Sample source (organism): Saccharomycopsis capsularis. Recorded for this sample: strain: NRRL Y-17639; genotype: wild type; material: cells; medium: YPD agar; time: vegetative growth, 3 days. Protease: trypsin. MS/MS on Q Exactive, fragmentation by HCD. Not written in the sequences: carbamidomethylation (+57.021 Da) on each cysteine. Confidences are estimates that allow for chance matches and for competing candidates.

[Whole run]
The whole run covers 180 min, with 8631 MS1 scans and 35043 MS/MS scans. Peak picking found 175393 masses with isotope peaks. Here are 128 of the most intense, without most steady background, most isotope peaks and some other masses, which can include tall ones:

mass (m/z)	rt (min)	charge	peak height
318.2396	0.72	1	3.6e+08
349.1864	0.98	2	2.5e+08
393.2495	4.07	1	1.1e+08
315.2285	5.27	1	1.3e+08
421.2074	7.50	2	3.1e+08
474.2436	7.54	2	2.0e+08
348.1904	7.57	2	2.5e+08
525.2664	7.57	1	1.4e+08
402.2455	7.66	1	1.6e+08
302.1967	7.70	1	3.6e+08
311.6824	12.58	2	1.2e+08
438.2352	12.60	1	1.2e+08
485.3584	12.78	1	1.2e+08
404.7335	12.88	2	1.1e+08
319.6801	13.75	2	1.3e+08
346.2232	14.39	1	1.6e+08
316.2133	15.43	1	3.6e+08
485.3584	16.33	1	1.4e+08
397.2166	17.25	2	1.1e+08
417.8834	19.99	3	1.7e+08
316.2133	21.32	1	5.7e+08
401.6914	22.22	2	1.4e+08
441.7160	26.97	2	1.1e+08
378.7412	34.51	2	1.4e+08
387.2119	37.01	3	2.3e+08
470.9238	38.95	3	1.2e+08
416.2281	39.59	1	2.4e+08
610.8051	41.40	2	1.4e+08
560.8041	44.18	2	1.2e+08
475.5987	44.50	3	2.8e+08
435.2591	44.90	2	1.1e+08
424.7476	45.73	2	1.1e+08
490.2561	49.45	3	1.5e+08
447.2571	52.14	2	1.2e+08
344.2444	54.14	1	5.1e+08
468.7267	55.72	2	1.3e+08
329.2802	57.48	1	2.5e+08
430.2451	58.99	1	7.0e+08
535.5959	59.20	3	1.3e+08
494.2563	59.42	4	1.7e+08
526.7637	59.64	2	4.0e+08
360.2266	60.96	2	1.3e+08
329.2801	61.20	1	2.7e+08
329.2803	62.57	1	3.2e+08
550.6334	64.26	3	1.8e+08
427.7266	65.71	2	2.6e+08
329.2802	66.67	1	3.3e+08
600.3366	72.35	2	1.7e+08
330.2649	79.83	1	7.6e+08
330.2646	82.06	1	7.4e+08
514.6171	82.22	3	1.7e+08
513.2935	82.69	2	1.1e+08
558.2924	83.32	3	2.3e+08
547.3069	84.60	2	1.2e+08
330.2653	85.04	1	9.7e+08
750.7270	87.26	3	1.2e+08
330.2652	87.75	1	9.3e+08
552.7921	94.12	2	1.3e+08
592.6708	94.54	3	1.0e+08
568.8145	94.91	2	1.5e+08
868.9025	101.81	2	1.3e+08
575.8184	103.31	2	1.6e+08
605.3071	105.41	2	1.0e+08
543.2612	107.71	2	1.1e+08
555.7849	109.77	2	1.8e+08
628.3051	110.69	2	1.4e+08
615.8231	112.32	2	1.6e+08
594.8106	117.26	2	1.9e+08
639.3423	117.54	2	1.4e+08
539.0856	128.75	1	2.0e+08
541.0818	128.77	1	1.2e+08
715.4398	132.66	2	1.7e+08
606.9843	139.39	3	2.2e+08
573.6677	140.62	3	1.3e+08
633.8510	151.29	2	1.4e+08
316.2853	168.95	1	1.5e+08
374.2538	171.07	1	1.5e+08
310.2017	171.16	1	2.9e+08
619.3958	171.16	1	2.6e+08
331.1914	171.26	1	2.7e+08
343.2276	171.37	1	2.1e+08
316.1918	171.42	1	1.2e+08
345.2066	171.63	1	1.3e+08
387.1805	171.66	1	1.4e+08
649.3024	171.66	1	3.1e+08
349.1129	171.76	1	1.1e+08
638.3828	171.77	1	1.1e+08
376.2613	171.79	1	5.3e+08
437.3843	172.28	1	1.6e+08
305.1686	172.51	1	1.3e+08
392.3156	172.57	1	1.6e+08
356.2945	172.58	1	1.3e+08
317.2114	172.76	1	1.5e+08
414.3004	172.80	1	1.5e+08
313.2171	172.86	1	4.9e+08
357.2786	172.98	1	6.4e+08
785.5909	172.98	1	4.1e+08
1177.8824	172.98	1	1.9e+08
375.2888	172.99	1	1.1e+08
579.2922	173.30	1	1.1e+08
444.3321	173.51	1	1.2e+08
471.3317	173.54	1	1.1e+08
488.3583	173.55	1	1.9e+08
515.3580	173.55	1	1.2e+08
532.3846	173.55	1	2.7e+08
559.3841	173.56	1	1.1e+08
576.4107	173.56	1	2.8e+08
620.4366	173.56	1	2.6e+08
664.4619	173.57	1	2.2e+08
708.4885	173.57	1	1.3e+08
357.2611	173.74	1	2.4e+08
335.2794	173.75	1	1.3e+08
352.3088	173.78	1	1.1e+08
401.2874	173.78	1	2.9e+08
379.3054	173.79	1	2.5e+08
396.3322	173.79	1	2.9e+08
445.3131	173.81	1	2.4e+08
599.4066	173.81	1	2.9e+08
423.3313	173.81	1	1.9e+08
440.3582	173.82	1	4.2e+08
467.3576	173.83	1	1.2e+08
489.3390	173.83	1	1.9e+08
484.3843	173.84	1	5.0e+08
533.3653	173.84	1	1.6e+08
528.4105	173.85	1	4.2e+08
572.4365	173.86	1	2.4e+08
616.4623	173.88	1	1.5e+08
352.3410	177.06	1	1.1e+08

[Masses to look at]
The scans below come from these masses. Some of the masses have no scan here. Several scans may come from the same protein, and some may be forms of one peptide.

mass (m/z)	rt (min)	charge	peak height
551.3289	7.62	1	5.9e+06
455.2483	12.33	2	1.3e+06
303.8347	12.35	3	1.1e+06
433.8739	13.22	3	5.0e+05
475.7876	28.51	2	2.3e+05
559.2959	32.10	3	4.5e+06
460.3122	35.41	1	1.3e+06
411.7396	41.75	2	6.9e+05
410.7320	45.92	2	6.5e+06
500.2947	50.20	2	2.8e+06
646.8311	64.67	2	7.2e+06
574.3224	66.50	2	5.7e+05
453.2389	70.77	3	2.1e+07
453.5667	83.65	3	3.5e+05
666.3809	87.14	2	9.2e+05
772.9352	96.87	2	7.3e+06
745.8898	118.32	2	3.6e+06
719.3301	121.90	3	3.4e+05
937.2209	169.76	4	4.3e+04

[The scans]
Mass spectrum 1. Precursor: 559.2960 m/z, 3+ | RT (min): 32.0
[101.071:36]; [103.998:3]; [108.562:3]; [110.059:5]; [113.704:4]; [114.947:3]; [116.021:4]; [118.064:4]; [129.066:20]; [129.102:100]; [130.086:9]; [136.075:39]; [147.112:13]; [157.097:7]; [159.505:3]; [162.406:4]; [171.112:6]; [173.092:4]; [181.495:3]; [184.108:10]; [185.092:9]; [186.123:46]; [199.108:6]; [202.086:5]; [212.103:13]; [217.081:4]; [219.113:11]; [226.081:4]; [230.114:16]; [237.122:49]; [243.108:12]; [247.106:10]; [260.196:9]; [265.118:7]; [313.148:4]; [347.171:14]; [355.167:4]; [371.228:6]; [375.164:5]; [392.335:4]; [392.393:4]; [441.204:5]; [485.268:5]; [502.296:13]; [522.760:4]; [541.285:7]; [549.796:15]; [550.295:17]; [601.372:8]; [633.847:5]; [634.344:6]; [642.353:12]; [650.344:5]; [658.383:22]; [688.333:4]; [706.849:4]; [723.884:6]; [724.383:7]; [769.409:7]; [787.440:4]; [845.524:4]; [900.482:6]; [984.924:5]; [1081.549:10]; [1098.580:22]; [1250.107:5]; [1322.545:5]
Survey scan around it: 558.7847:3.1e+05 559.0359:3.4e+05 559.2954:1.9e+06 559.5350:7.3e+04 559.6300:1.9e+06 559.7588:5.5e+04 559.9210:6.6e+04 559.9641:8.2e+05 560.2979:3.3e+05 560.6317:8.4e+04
ID: GATYGKPTNQGVNQLK, 0.99
Source protein: Ribosomal protein L15 (DASC09_018760, A0AAV5QIP2, Saccharomycopsis crataegensis)
Fragment matches: 101.071 (a(2)); 129.066 (b(2)); 129.102 (y(1)-H2O); 130.086 (y(1)-NH3); 136.075 (imm(Y)); 147.112 (y(1)); 157.097 (int GV); 171.112 (int PT-CO); 173.092 (int AT); 186.123 (int GK); 199.108 (int PT); 212.103 (b(3)-H2O); 230.114 (b(3)); 237.122 (int TY-CO); 243.108 (int NQ); 247.106 (int TY-H2O); 260.196 (y(2)); 265.118 (int TY); 313.148 (int PTN); 371.228 (y(3)-NH3); 375.164 (b(4)-H2O); 441.204 (int PTNQ); 485.268 (y(4)-NH3); 502.296 (y(4)); 541.285 (y(10)-NH3++); 549.796 (y(10)++); 550.295 (y(10)++ 13C); 601.372 (y(5)); 633.847 (y(12)-NH3++); 634.344 (y(12)-NH3++ 13C); 642.353 (y(12)++); 658.383 (y(6)); 723.884 (y(13)++); 724.383 (y(13)++ 13C); 769.409 (y(7)-NH3); 900.482 (y(8)); 1081.549 (y(10)-NH3); 1098.580 (y(10))

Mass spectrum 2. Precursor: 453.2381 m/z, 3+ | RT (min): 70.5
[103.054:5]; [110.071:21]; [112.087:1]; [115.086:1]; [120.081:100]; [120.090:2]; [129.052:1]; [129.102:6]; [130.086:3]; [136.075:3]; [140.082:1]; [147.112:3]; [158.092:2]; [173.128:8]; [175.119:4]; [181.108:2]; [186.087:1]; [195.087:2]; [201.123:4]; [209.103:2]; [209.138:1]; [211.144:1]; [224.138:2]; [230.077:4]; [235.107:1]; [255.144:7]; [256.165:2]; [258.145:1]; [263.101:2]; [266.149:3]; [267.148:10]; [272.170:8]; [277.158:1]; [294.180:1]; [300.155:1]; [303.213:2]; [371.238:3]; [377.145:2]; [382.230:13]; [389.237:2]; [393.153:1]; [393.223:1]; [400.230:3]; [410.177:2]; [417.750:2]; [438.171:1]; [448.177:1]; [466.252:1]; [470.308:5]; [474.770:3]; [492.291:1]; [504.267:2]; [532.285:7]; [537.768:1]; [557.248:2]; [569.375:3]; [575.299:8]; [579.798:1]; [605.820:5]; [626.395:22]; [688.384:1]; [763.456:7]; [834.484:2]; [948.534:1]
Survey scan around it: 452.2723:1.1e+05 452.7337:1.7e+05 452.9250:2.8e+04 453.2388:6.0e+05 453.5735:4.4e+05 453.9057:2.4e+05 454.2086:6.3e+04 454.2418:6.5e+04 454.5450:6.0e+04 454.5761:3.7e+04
ID: FFDNAHGVVVPR, 0.99
Source protein: UTP--glucose-1-phosphate uridylyltransferase (DASC09_060970, A0AAV5QXC7, Saccharomycopsis crataegensis)
Fragment matches: 110.071 (imm(H)); 112.087 (imm(R-NH3)); 120.081 (imm(F)); 158.092 (y(1)-NH3); 175.119 (y(1)); 181.108 (int AH-CO); 186.087 (int NA); 195.087 (int HG); 209.103 (int AH); 230.077 (int DN); 235.107 (int FD-CO); 255.144 (y(2)-NH3); 256.165 (int GVV); 263.101 (int FD); 267.148 (a(2)); 272.170 (y(2)); 371.238 (y(3)); 377.145 (int FDN); 382.230 (y(7)++); 393.223 (int HGVV); 417.750 (y(8)++); 438.171 (int DNAH); 466.252 (y(9)-NH3++); 470.308 (y(4)); 474.770 (y(9)++); 532.285 (y(10)++); 569.375 (y(5)); 605.820 (y(11)++); 626.395 (y(6)); 763.456 (y(7)); 834.484 (y(8)); 948.534 (y(9))

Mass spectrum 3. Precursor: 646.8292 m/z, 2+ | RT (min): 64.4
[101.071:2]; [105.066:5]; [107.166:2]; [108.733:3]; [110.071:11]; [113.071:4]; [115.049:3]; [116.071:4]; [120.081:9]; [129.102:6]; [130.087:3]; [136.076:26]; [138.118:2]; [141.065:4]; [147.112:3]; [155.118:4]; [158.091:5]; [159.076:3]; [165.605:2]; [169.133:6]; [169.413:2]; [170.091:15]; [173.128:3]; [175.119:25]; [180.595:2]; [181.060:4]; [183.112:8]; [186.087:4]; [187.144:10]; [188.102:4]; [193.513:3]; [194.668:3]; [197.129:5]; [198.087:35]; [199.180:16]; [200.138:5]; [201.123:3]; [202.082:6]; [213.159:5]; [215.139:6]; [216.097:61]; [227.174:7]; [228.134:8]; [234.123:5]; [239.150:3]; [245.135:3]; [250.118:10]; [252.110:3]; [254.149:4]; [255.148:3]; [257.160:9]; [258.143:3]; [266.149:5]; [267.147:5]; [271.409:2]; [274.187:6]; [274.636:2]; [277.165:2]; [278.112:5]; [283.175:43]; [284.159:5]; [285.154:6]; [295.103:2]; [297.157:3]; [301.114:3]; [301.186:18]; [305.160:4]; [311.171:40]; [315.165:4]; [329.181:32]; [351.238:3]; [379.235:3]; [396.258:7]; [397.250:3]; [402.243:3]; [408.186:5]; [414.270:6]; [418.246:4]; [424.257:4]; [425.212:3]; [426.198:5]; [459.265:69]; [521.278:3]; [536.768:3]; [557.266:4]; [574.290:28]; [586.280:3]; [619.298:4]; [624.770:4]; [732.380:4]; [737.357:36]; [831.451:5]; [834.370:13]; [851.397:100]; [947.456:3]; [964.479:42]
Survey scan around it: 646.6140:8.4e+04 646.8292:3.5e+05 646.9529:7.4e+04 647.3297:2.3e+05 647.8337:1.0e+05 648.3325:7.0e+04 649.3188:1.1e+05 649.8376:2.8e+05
ID: GGTLINYDGQVR, 0.99
Source protein: UTP--glucose-1-phosphate uridylyltransferase (DASC09_060970, A0AAV5QXC7, Saccharomycopsis crataegensis)
Fragment matches: 101.071 (imm(Q)); 115.049 (b(2)); 136.076 (imm(Y)); 141.065 (int GT-H2O); 158.091 (y(1)-NH3); 159.076 (int GT); 175.119 (y(1)); 186.087 (int GQ); 187.144 (int TL-CO); 188.102 (a(3)); 197.129 (int TL-H2O); 198.087 (b(3)-H2O); 199.180 (int LI-CO); 200.138 (int IN-CO); 215.139 (int TL); 216.097 (b(3)); 227.174 (int LI); 228.134 (int IN); 250.118 (int NY-CO); 257.160 (y(2)-NH3); 274.187 (y(2)); 278.112 (int NY); 285.154 (int GQV); 301.114 (int DGQ); 301.186 (a(4)); 311.171 (b(4)-H2O); 329.181 (b(4)); 402.243 (y(3)); 424.257 (b(5)-H2O); 426.198 (y(7)++); 459.265 (y(4)); 557.266 (y(5)-NH3); 574.290 (y(5)); 737.357 (y(6)); 834.370 (y(7)-NH3); 851.397 (y(7)); 947.456 (y(8)-NH3); 964.479 (y(8))

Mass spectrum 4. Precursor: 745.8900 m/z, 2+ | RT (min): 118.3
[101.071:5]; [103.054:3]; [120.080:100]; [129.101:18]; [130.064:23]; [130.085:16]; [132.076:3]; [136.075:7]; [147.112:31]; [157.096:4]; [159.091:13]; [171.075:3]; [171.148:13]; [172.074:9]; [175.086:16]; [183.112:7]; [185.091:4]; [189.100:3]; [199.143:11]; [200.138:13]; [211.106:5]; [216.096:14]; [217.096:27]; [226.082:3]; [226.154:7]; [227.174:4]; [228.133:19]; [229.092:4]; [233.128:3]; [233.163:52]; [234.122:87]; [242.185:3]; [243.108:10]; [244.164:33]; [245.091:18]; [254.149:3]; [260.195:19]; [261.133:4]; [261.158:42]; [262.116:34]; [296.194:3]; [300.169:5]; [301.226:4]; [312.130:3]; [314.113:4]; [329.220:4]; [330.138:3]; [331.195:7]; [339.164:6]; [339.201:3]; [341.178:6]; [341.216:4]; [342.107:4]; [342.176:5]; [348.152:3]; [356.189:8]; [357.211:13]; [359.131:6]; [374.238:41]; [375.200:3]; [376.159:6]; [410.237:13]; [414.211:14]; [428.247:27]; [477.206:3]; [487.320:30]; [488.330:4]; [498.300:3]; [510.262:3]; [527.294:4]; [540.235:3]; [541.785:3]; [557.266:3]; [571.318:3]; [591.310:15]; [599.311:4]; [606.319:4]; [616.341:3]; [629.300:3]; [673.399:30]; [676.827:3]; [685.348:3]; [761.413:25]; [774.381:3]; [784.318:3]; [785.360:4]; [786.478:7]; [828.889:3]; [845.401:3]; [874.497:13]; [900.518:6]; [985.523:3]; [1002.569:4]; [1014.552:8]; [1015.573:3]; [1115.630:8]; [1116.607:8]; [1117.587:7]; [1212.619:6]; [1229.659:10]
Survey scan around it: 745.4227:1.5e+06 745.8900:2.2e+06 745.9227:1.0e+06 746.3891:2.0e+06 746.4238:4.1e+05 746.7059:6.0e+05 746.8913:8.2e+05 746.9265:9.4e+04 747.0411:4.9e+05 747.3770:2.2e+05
ID: NFNTNNLWINLK, 0.99
Source protein: UTP--glucose-1-phosphate uridylyltransferase (DASC09_060970, A0AAV5QXC7, Saccharomycopsis crataegensis)
Fragment matches: 120.080 (imm(F)); 129.101 (y(1)-H2O); 130.085 (y(1)-NH3); 147.112 (y(1)); 159.091 (imm(W)); 200.138 (int NL-CO); 216.096 (int NT); 228.133 (int NL); 229.092 (int NN); 234.122 (a(2)); 242.185 (y(2)-H2O); 245.091 (b(2)-NH3); 260.195 (y(2)); 262.116 (b(2)); 300.169 (int LW); 312.130 (int NTN-H2O); 330.138 (int NTN); 341.216 (int INL); 342.176 (int NNL); 357.211 (y(3)-NH3); 359.131 (b(3)-NH3); 374.238 (y(3)); 376.159 (b(3)); 414.211 (int NLW); 477.206 (b(4)); 487.320 (y(4)); 527.294 (int NLWI); 606.319 (y(10)-H2O++); 673.399 (y(5)); 786.478 (y(6)); 900.518 (y(7)); 1212.619 (y(10)-NH3); 1229.659 (y(10))

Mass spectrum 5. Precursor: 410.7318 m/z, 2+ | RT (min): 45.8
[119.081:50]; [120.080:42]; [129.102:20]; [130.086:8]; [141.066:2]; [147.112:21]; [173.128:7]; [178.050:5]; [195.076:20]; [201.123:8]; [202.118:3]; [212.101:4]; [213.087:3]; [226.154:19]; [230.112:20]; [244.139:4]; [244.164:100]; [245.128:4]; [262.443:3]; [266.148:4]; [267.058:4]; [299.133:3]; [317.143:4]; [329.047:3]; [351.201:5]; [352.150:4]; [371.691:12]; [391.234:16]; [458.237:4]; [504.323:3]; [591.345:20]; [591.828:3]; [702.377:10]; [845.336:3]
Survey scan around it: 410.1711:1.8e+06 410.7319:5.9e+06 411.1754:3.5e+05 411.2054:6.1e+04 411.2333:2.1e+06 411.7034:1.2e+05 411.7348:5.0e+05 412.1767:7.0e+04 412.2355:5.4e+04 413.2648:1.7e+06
ID: TQSLFPK, 0.99
Source protein: D-arabinitol 2-dehydrogenase [ribulose-forming] (DASC09_033790, A0AAV5QMT1, Saccharomycopsis crataegensis)
Fragment matches: 120.080 (imm(F)); 129.102 (y(1)-H2O); 130.086 (y(1)-NH3); 147.112 (y(1)); 173.128 (int SL-CO); 201.123 (int SL); 202.118 (a(2)); 212.101 (b(2)-H2O); 213.087 (b(2)-NH3); 226.154 (y(2)-H2O); 230.112 (b(2)); 244.164 (y(2)); 245.128 (int FP); 299.133 (b(3)-H2O); 317.143 (b(3)); 351.201 (y(6)-H2O++); 391.234 (y(3)); 504.323 (y(4)); 591.345 (y(5)); 702.377 (y(6)-NH3)

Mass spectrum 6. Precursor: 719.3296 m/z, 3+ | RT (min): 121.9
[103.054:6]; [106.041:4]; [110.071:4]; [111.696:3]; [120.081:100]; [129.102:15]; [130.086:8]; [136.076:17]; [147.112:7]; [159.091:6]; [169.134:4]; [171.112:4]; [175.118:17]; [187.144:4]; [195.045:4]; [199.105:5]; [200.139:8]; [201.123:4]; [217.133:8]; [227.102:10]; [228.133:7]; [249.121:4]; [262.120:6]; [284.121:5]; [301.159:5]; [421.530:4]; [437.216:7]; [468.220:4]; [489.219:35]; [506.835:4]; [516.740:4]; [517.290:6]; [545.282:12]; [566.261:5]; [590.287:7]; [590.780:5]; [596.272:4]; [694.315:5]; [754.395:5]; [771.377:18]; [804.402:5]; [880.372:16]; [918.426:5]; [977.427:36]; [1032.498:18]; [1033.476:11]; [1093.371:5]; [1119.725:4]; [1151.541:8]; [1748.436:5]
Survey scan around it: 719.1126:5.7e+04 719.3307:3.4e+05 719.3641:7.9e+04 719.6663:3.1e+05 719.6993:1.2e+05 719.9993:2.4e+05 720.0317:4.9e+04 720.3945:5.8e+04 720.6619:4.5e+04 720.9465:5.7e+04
ID: SGRPFPEFNFPADQEFDR, 0.99
Source protein: Mss51 protein (DASC09_055850, A0AAV5QU53, Saccharomycopsis crataegensis)
Fragment matches: 120.081 (imm(F)); 175.118 (y(1)); 199.105 (int PE-CO); 227.102 (int PE); 262.120 (int FN); 284.121 (int PAD); 301.159 (b(3)); 437.216 (y(3)); 489.219 (y(8)++); 516.740 (b(9)++); 517.290 (a(5)); 545.282 (b(5)); 566.261 (y(4)); 590.287 (b(10)++); 694.315 (y(5)); 771.377 (b(7)); 880.372 (y(7)); 977.427 (y(8)); 1032.498 (b(9))

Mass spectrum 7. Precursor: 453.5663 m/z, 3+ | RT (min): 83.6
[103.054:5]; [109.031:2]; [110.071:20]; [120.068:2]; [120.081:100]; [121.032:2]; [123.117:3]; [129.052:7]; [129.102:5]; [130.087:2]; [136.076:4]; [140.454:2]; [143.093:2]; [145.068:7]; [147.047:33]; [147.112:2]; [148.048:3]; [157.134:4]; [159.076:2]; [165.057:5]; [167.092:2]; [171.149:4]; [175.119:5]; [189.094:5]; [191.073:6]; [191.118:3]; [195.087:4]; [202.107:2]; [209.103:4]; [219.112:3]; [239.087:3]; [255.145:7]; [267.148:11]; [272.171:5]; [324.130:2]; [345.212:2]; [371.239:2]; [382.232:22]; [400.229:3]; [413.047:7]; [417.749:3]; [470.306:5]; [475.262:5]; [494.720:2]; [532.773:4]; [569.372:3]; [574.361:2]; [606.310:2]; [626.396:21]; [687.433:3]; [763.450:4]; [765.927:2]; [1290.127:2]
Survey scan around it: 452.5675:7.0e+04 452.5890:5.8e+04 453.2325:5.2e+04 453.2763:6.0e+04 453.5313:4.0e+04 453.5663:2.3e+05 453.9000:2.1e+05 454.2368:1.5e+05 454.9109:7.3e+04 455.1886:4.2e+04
Compared with scan 2, this peptide measures about 0.98 Da heavier. Shared peaks include that scan's y(2), y(3), y(4), y(5), y(6), y(7), y(7)++ and y(8)++. Shifted by that mass, divided by the ion's charge: scan 2's y(9)++ to 475.262, y(10)++ to 532.773, y(11)++ to 606.310.
ID: FFDN[+0.9840]AHGVVVPR, 0.99
Source protein: UTP--glucose-1-phosphate uridylyltransferase (DASC09_060970, A0AAV5QXC7, Saccharomycopsis crataegensis)
Fragment matches: 110.071 (imm(H)); 120.081 (imm(F)); 167.092 (int HG-CO); 175.119 (y(1)); 195.087 (int HG); 209.103 (int AH); 255.145 (y(2)-NH3); 267.148 (a(2)); 272.171 (y(2)); 324.130 (int N[+0.9840]AH); 371.239 (y(3)); 382.232 (y(7)++); 417.749 (y(8)++); 470.306 (y(4)); 475.262 (y(9)++); 532.773 (y(10)++); 569.372 (y(5)); 606.310 (y(11)++); 626.396 (y(6)); 763.450 (y(7))

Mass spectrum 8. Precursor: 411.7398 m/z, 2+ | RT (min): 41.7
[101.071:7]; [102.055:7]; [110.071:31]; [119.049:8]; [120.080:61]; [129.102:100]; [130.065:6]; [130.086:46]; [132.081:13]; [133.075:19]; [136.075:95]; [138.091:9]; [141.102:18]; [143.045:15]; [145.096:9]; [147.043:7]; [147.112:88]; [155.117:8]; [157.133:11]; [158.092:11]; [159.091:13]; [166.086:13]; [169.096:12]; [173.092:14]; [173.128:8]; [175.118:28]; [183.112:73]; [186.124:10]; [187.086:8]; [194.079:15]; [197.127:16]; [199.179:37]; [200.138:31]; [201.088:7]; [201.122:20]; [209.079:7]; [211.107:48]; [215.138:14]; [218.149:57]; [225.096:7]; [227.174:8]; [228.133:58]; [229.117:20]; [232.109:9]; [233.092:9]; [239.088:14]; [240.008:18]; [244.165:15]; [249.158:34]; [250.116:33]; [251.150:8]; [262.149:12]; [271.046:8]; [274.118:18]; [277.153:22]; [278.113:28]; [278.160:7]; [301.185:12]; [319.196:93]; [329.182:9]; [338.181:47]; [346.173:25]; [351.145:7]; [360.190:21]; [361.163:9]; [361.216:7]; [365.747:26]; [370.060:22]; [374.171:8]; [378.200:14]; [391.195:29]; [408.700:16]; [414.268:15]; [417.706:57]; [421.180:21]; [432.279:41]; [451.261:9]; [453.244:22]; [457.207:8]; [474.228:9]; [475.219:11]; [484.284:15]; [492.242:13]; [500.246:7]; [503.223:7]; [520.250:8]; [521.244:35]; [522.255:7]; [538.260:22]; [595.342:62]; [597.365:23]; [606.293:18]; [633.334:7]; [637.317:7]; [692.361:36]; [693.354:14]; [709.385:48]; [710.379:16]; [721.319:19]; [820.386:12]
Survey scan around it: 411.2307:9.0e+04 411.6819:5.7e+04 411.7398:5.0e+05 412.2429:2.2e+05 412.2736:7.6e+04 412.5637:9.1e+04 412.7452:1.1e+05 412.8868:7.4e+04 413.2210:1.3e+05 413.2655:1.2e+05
ID: LNYLTAK, 0.99
Source protein: Actin cytoskeleton-regulatory complex protein PAN1 (DASC09_032140, A0AAV5QMC1, Saccharomycopsis crataegensis)
Fragment matches: 129.102 (y(1)-H2O); 130.086 (y(1)-NH3); 136.075 (imm(Y)); 147.112 (y(1)); 200.138 (a(2)); 201.122 (y(2)-NH3); 211.107 (b(2)-NH3); 218.149 (y(2)); 228.133 (b(2)); 301.185 (y(3)-H2O); 319.196 (y(3)); 360.190 (int YLT-H2O); 374.171 (b(3)-NH3); 378.200 (int YLT); 391.195 (b(3)); 414.268 (y(4)-H2O); 432.279 (y(4)); 492.242 (int NYLT); 595.342 (y(5)); 692.361 (y(6)-NH3); 709.385 (y(6))

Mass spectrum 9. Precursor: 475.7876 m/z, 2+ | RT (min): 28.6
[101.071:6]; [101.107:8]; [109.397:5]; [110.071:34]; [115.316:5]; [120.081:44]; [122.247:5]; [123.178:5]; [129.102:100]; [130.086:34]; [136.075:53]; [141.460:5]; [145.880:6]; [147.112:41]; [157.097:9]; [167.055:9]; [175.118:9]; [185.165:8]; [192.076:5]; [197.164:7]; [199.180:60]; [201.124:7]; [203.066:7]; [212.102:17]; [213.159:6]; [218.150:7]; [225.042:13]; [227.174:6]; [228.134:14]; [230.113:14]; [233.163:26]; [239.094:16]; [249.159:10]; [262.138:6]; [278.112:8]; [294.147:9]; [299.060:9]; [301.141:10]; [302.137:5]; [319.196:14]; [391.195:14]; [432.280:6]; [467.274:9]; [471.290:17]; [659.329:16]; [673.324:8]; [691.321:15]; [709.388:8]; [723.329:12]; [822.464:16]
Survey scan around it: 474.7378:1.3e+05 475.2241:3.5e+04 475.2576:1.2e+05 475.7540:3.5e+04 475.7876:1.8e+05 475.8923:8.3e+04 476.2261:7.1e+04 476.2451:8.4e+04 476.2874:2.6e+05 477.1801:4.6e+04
Against scan 8, the neutral mass is about 128.10 Da heavier. The peaks in common include that scan's y(1), y(2), y(3), y(4) and y(6).
ID: KLNYLTAK, 0.95
Source protein: Actin cytoskeleton-regulatory complex protein PAN1 (DASC09_032140, A0AAV5QMC1, Saccharomycopsis crataegensis)
Fragment matches: 101.107 (a(1)); 129.102 (y(1)-H2O); 130.086 (y(1)-NH3); 136.075 (imm(Y)); 147.112 (y(1)); 201.124 (y(2)-NH3); 218.150 (y(2)); 319.196 (y(3)); 391.195 (int LNY); 432.280 (y(4)); 467.274 (p-NH3++); 709.388 (y(6)); 822.464 (y(7))

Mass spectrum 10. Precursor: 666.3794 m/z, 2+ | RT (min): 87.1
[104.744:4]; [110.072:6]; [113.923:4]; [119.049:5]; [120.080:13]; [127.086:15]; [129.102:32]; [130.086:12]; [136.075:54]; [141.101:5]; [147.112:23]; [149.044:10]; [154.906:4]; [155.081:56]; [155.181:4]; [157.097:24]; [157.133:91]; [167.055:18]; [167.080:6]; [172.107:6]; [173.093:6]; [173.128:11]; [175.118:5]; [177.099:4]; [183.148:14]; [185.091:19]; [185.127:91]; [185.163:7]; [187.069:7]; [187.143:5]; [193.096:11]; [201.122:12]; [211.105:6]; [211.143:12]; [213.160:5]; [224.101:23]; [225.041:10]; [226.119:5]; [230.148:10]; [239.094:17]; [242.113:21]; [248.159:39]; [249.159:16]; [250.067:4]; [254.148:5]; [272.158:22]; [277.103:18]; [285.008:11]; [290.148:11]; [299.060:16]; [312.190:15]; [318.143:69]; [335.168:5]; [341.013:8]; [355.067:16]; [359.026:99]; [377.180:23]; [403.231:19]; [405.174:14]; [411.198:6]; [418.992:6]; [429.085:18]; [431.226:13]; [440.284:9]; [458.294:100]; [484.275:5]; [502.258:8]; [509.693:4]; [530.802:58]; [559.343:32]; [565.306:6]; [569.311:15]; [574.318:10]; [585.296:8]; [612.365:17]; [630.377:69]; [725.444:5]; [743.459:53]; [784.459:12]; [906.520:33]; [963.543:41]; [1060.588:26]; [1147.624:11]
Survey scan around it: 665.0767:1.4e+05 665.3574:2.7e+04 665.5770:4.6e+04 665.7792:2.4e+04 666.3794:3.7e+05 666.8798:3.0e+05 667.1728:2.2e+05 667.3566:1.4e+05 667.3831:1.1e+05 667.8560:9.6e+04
ID: ALSPGYIATPLTK, 0.99
Source protein: D-arabinitol 2-dehydrogenase [ribulose-forming] (DASC09_033790, A0AAV5QMT1, Saccharomycopsis crataegensis)
Fragment matches: 127.086 (int PG-CO); 129.102 (y(1)-H2O); 130.086 (y(1)-NH3); 136.075 (imm(Y)); 147.112 (y(1)); 155.081 (int PG); 157.097 (int SP-CO); 157.133 (a(2)); 167.080 (int SP-H2O); 173.093 (int AT); 173.128 (int LS-CO); 183.148 (int PL-CO); 185.091 (int SP); 185.127 (b(2)); 201.122 (int LS); 211.143 (int PL); 224.101 (int SPG-H2O); 230.148 (y(2)-H2O); 242.113 (int SPG); 248.159 (y(2)); 254.148 (b(3)-H2O); 272.158 (b(3)); 312.190 (int TPL); 318.143 (int PGY); 405.174 (int SPGY); 431.226 (int PGYI); 440.284 (y(4)-H2O); 458.294 (y(4)); 530.802 (y(10)++); 559.343 (y(5)); 565.306 (y(11)-H2O++); 574.318 (y(11)++); 612.365 (y(6)-H2O); 630.377 (y(6)); 725.444 (y(7)-H2O); 743.459 (y(7)); 906.520 (y(8)); 963.543 (y(9)); 1060.588 (y(10)); 1147.624 (y(11))

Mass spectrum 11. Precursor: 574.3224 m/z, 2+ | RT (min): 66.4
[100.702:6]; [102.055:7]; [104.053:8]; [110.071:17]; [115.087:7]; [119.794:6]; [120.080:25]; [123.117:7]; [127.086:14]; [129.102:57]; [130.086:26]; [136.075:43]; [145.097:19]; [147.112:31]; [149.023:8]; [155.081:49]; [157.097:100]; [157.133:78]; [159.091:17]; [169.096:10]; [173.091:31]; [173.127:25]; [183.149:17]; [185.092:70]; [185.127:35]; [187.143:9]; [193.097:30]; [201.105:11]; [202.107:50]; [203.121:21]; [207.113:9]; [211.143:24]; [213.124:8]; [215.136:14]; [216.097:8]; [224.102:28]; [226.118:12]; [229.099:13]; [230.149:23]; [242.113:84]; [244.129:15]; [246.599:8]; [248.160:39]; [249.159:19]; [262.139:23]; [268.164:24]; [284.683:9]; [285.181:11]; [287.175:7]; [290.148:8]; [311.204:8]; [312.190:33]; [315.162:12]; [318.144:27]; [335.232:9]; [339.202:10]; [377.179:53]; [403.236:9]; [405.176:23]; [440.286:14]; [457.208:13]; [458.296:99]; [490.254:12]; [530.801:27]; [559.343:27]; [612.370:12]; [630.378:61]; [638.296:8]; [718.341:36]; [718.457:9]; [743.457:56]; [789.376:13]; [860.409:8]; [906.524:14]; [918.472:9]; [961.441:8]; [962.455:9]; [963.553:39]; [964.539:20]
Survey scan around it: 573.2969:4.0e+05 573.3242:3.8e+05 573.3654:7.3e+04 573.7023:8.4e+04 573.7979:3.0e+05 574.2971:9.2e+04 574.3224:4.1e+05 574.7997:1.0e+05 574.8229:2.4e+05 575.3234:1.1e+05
Relative to scan 10, this peptide measures about 184.11 Da lighter. Shared peaks include that scan's y(2), y(4), y(5), y(6), y(7), y(8), y(9) and y(10)++.
ID: SPGYIATPLTK, 0.99
Source protein: D-arabinitol 2-dehydrogenase [ribulose-forming] (DASC09_033790, A0AAV5QMT1, Saccharomycopsis crataegensis)
Fragment matches: 127.086 (int PG-CO); 129.102 (y(1)-H2O); 130.086 (y(1)-NH3); 136.075 (imm(Y)); 145.097 (int AT-CO); 147.112 (y(1)); 155.081 (int PG); 157.097 (a(2)); 157.133 (int IA-CO); 173.091 (int AT); 183.149 (int PL-CO); 185.092 (b(2)); 185.127 (int IA); 187.143 (int LT-CO); 211.143 (int PL); 215.136 (int LT); 224.102 (b(3)-H2O); 230.149 (y(2)-H2O); 242.113 (b(3)); 248.160 (y(2)); 312.190 (int TPL); 318.144 (int PGY); 377.179 (a(4)); 405.176 (b(4)); 440.286 (y(4)-H2O); 458.296 (y(4)); 530.801 (y(10)++); 559.343 (y(5)); 612.370 (y(6)-H2O); 630.378 (y(6)); 743.457 (y(7)); 906.524 (y(8)); 963.553 (y(9))

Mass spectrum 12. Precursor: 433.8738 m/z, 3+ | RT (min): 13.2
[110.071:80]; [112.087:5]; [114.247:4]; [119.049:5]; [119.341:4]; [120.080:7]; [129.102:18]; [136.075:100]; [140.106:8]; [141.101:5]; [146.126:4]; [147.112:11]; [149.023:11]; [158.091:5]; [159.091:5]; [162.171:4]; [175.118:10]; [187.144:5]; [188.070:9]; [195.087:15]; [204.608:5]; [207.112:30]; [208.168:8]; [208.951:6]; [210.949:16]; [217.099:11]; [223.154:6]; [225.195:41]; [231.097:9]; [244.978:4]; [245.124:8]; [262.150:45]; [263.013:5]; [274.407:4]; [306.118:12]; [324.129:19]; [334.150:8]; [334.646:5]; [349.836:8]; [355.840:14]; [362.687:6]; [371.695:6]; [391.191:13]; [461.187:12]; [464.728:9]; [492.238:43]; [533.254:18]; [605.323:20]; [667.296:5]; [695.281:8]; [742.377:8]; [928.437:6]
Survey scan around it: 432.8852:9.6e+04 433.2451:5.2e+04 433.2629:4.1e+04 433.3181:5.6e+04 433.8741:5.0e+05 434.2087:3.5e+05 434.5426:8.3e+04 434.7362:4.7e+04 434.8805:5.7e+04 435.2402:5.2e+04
ID: AYHGEHLTESR, 0.99
Source protein: Small ribosomal subunit protein uS4m (DASC09_061050, A0AAV5QWC8, Saccharomycopsis crataegensis)
Fragment matches: 110.071 (imm(H)); 112.087 (imm(R-NH3)); 136.075 (imm(Y)); 158.091 (y(1)-NH3); 175.118 (y(1)); 195.087 (int HG); 207.112 (a(2)); 217.099 (b(2)-H2O); 231.097 (int TE); 245.124 (y(2)-NH3); 262.150 (y(2)); 306.118 (int HGE-H2O); 324.129 (int HGE); 355.840 (y(9)+++); 362.687 (y(6)-H2O++); 371.695 (y(6)++); 391.191 (y(3)); 461.187 (int HGEH); 464.728 (y(8)++); 492.238 (y(4)); 533.254 (y(9)++); 605.323 (y(5)); 695.281 (b(6)); 742.377 (y(6)); 928.437 (y(8))

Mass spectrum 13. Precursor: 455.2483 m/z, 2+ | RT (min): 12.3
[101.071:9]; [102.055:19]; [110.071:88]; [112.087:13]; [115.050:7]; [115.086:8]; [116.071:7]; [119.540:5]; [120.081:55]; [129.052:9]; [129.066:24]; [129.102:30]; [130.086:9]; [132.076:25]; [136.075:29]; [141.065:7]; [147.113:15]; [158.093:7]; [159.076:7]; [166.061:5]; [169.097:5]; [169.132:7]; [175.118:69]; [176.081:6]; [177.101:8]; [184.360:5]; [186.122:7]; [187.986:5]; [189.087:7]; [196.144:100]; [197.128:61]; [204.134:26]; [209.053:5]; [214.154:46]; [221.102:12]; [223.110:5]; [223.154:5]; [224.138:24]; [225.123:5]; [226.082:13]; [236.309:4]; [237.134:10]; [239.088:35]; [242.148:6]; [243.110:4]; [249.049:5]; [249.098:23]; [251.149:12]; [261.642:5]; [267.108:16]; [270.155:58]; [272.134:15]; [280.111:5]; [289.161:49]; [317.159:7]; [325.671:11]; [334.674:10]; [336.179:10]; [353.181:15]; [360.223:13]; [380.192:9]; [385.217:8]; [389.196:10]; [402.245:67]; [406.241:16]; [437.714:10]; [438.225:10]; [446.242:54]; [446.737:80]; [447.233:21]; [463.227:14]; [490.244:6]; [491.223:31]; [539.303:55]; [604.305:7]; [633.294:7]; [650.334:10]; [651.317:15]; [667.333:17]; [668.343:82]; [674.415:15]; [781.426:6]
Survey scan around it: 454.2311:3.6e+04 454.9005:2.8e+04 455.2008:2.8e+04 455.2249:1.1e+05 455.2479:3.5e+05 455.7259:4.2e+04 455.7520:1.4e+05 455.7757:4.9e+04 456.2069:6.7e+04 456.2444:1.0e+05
ID: QIEHLNR, 0.99
Source protein: UTP--glucose-1-phosphate uridylyltransferase (DASC09_060970, A0AAV5QXC7, Saccharomycopsis crataegensis)
Fragment matches: 101.071 (a(1)); 102.055 (imm(E)); 110.071 (imm(H)); 112.087 (imm(R-NH3)); 158.093 (y(1)-NH3); 175.118 (y(1)); 214.154 (a(2)); 223.154 (int HL-CO); 224.138 (b(2)-H2O); 225.123 (b(2)-NH3); 242.148 (b(2)); 249.098 (int EH-H2O); 251.149 (int HL); 261.642 (y(4)-NH3++); 267.108 (int EH); 270.155 (y(4)++); 272.134 (y(2)-NH3); 289.161 (y(2)); 325.671 (y(5)-H2O++); 334.674 (y(5)++); 353.181 (b(3)-H2O); 380.192 (int IEH); 385.217 (y(3)-NH3); 402.245 (y(3)); 446.242 (p-H2O++); 446.737 (p-NH3++); 490.244 (b(4)-H2O); 491.223 (b(4)-NH3); 539.303 (y(4)); 604.305 (b(5)-NH3); 650.334 (y(5)-H2O); 651.317 (y(5)-NH3); 668.343 (y(5)); 781.426 (y(6))

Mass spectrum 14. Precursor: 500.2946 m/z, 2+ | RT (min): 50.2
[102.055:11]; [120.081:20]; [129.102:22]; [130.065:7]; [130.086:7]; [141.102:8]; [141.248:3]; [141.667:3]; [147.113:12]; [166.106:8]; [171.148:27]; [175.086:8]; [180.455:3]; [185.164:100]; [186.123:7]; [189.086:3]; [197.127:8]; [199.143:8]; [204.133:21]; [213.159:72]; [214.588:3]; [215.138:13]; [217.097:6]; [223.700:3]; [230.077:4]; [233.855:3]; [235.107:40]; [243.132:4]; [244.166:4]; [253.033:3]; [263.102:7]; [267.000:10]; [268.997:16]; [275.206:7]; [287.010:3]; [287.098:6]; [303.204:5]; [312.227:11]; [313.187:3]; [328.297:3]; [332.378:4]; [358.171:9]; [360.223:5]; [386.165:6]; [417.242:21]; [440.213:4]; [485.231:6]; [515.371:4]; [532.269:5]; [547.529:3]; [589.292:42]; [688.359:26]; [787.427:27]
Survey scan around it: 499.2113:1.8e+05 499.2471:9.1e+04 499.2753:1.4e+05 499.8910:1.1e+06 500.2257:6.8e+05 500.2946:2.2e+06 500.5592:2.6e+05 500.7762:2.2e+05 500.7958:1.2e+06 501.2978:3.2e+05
ID: IVVVGDGGVGK, 0.99
Source protein: Uncharacterized protein (DASC09_045820, A0AAV5QQW0, Saccharomycopsis crataegensis)
Fragment matches: 129.102 (y(1)-H2O); 130.086 (y(1)-NH3); 147.113 (y(1)); 171.148 (int VV-CO); 185.164 (a(2)); 186.123 (y(2)-H2O); 199.143 (int VV); 204.133 (y(2)); 213.159 (b(2)); 230.077 (int GDG); 287.098 (int GDGG); 303.204 (y(3)); 312.227 (b(3)); 360.223 (y(4)); 417.242 (y(5)); 532.269 (y(6)); 589.292 (y(7)); 688.359 (y(8)); 787.427 (y(9))

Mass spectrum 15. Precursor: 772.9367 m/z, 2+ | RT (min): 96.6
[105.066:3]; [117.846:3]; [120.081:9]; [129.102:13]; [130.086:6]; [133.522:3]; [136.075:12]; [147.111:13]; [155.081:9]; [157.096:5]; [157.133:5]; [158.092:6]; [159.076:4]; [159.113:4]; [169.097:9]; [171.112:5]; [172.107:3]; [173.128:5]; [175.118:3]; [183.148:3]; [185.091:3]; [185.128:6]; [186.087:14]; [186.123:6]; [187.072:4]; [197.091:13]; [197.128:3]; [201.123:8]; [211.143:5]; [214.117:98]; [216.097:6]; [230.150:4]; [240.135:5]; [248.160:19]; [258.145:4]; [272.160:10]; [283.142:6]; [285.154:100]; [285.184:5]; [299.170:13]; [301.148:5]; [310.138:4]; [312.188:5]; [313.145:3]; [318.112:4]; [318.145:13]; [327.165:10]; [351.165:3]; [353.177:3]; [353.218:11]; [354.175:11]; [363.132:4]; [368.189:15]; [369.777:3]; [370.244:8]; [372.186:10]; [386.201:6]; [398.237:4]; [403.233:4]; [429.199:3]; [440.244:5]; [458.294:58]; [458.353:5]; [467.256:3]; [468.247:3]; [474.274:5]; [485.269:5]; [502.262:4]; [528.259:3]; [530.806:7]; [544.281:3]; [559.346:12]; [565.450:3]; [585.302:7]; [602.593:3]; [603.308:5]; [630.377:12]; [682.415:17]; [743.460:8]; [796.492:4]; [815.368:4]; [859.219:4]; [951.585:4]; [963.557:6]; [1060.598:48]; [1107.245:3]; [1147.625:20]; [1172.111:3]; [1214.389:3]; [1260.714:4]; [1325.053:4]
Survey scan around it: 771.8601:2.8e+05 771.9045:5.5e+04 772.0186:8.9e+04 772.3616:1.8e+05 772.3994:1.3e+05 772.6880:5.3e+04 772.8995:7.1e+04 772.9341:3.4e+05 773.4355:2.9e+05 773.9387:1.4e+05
Compared with scan 10, the neutral mass is about 213.11 Da heavier. The peaks in common include scan 10's y(2), y(4), y(5), y(6), y(7), y(10), y(10)++ and y(11). Moved by the same mass: that scan's b(2) to 398.237 (b(4) here), b(3) to 485.269 (b(5) here).
ID: VNALSPGYIATPLTK, 0.99
Source protein: D-arabinitol 2-dehydrogenase [ribulose-forming] (DASC09_033790, A0AAV5QMT1, Saccharomycopsis crataegensis)
Fragment matches: 129.102 (y(1)-H2O); 130.086 (y(1)-NH3); 136.075 (imm(Y)); 147.111 (y(1)); 155.081 (int PG); 157.096 (int SP-CO); 157.133 (int AL-CO); 158.092 (int NA-CO); 173.128 (int LS-CO); 183.148 (int PL-CO); 185.091 (int SP); 185.128 (int AL); 186.087 (int NA); 186.123 (a(2)); 197.091 (b(2)-NH3); 201.123 (int LS); 211.143 (int PL); 214.117 (b(2)); 230.150 (y(2)-H2O); 248.160 (y(2)); 272.160 (int ALS); 285.154 (b(3)); 299.170 (int NAL); 312.188 (int TPL); 318.145 (int PGY); 370.244 (a(4)); 386.201 (int NALS); 398.237 (b(4)); 458.294 (y(4)); 467.256 (b(5)-H2O); 468.247 (b(5)-NH3); 485.269 (b(5)); 502.262 (int PGYIA); 530.806 (y(10)++); 559.346 (y(5)); 603.308 (int PGYIAT); 630.377 (y(6)); 743.460 (y(7)); 1060.598 (y(10)); 1147.625 (y(11)); 1260.714 (y(12))

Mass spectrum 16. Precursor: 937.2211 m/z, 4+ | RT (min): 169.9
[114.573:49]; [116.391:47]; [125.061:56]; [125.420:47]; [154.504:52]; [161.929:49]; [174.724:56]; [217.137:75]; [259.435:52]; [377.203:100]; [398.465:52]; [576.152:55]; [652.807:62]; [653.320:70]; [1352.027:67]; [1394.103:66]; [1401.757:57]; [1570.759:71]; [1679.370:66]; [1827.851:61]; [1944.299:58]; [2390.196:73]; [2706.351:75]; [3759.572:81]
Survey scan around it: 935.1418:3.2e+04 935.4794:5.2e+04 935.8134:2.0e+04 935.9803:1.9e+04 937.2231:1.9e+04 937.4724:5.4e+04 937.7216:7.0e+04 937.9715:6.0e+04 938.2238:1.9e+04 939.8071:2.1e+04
ID: no confident match

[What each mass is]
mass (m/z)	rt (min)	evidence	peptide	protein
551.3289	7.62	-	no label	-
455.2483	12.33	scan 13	QIEHLNR	UTP--glucose-1-phosphate uridylyltransferase (A0AAV5QXC7)
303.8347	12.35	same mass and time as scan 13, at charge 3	QIEHLNR	UTP--glucose-1-phosphate uridylyltransferase (A0AAV5QXC7)
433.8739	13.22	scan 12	AYHGEHLTESR	Small ribosomal subunit protein uS4m (A0AAV5QWC8)
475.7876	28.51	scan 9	KLNYLTAK	Actin cytoskeleton-regulatory complex protein PAN1 (A0AAV5QMC1)
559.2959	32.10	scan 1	GATYGKPTNQGVNQLK	Ribosomal protein L15 (A0AAV5QIP2)
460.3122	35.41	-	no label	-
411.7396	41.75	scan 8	LNYLTAK	Actin cytoskeleton-regulatory complex protein PAN1 (A0AAV5QMC1)
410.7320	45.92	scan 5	TQSLFPK	D-arabinitol 2-dehydrogenase [ribulose-forming] (A0AAV5QMT1)
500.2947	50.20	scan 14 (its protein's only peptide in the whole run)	IVVVGDGGVGK	Uncharacterized protein (A0AAV5QQW0) (rests on one peptide)
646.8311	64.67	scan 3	GGTLINYDGQVR	UTP--glucose-1-phosphate uridylyltransferase (A0AAV5QXC7)
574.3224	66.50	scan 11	SPGYIATPLTK	D-arabinitol 2-dehydrogenase [ribulose-forming] (A0AAV5QMT1)
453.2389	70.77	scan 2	FFDNAHGVVVPR	UTP--glucose-1-phosphate uridylyltransferase (A0AAV5QXC7)
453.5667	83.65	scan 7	FFDN[+0.9840]AHGVVVPR	UTP--glucose-1-phosphate uridylyltransferase (A0AAV5QXC7)
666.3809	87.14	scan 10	ALSPGYIATPLTK	D-arabinitol 2-dehydrogenase [ribulose-forming] (A0AAV5QMT1)
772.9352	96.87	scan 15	VNALSPGYIATPLTK	D-arabinitol 2-dehydrogenase [ribulose-forming] (A0AAV5QMT1)
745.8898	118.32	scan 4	NFNTNNLWINLK	UTP--glucose-1-phosphate uridylyltransferase (A0AAV5QXC7)
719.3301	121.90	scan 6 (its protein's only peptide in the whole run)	SGRPFPEFNFPADQEFDR	Mss51 protein (A0AAV5QU53) (rests on one peptide)
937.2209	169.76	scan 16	no label	-

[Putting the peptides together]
- Scans 2, 3, 4, 7 and 13: 4 peptides of UTP--glucose-1-phosphate uridylyltransferase (DASC09_060970, A0AAV5QXC7, Saccharomycopsis crataegensis). These scans cover residues 145-151, 285-296, 319-330 and 375-386 of its 504 residues.
- Scans 5, 10, 11 and 15: 4 peptides of D-arabinitol 2-dehydrogenase [ribulose-forming] (DASC09_033790, A0AAV5QMT1, Saccharomycopsis crataegensis). These scans cover residues 2-8 and 211-225 of its 283 residues.
- Scans 8 and 9: 2 peptides of Actin cytoskeleton-regulatory complex protein PAN1 (DASC09_032140, A0AAV5QMC1, Saccharomycopsis crataegensis). These scans cover residues 658-665 of its 1362 residues.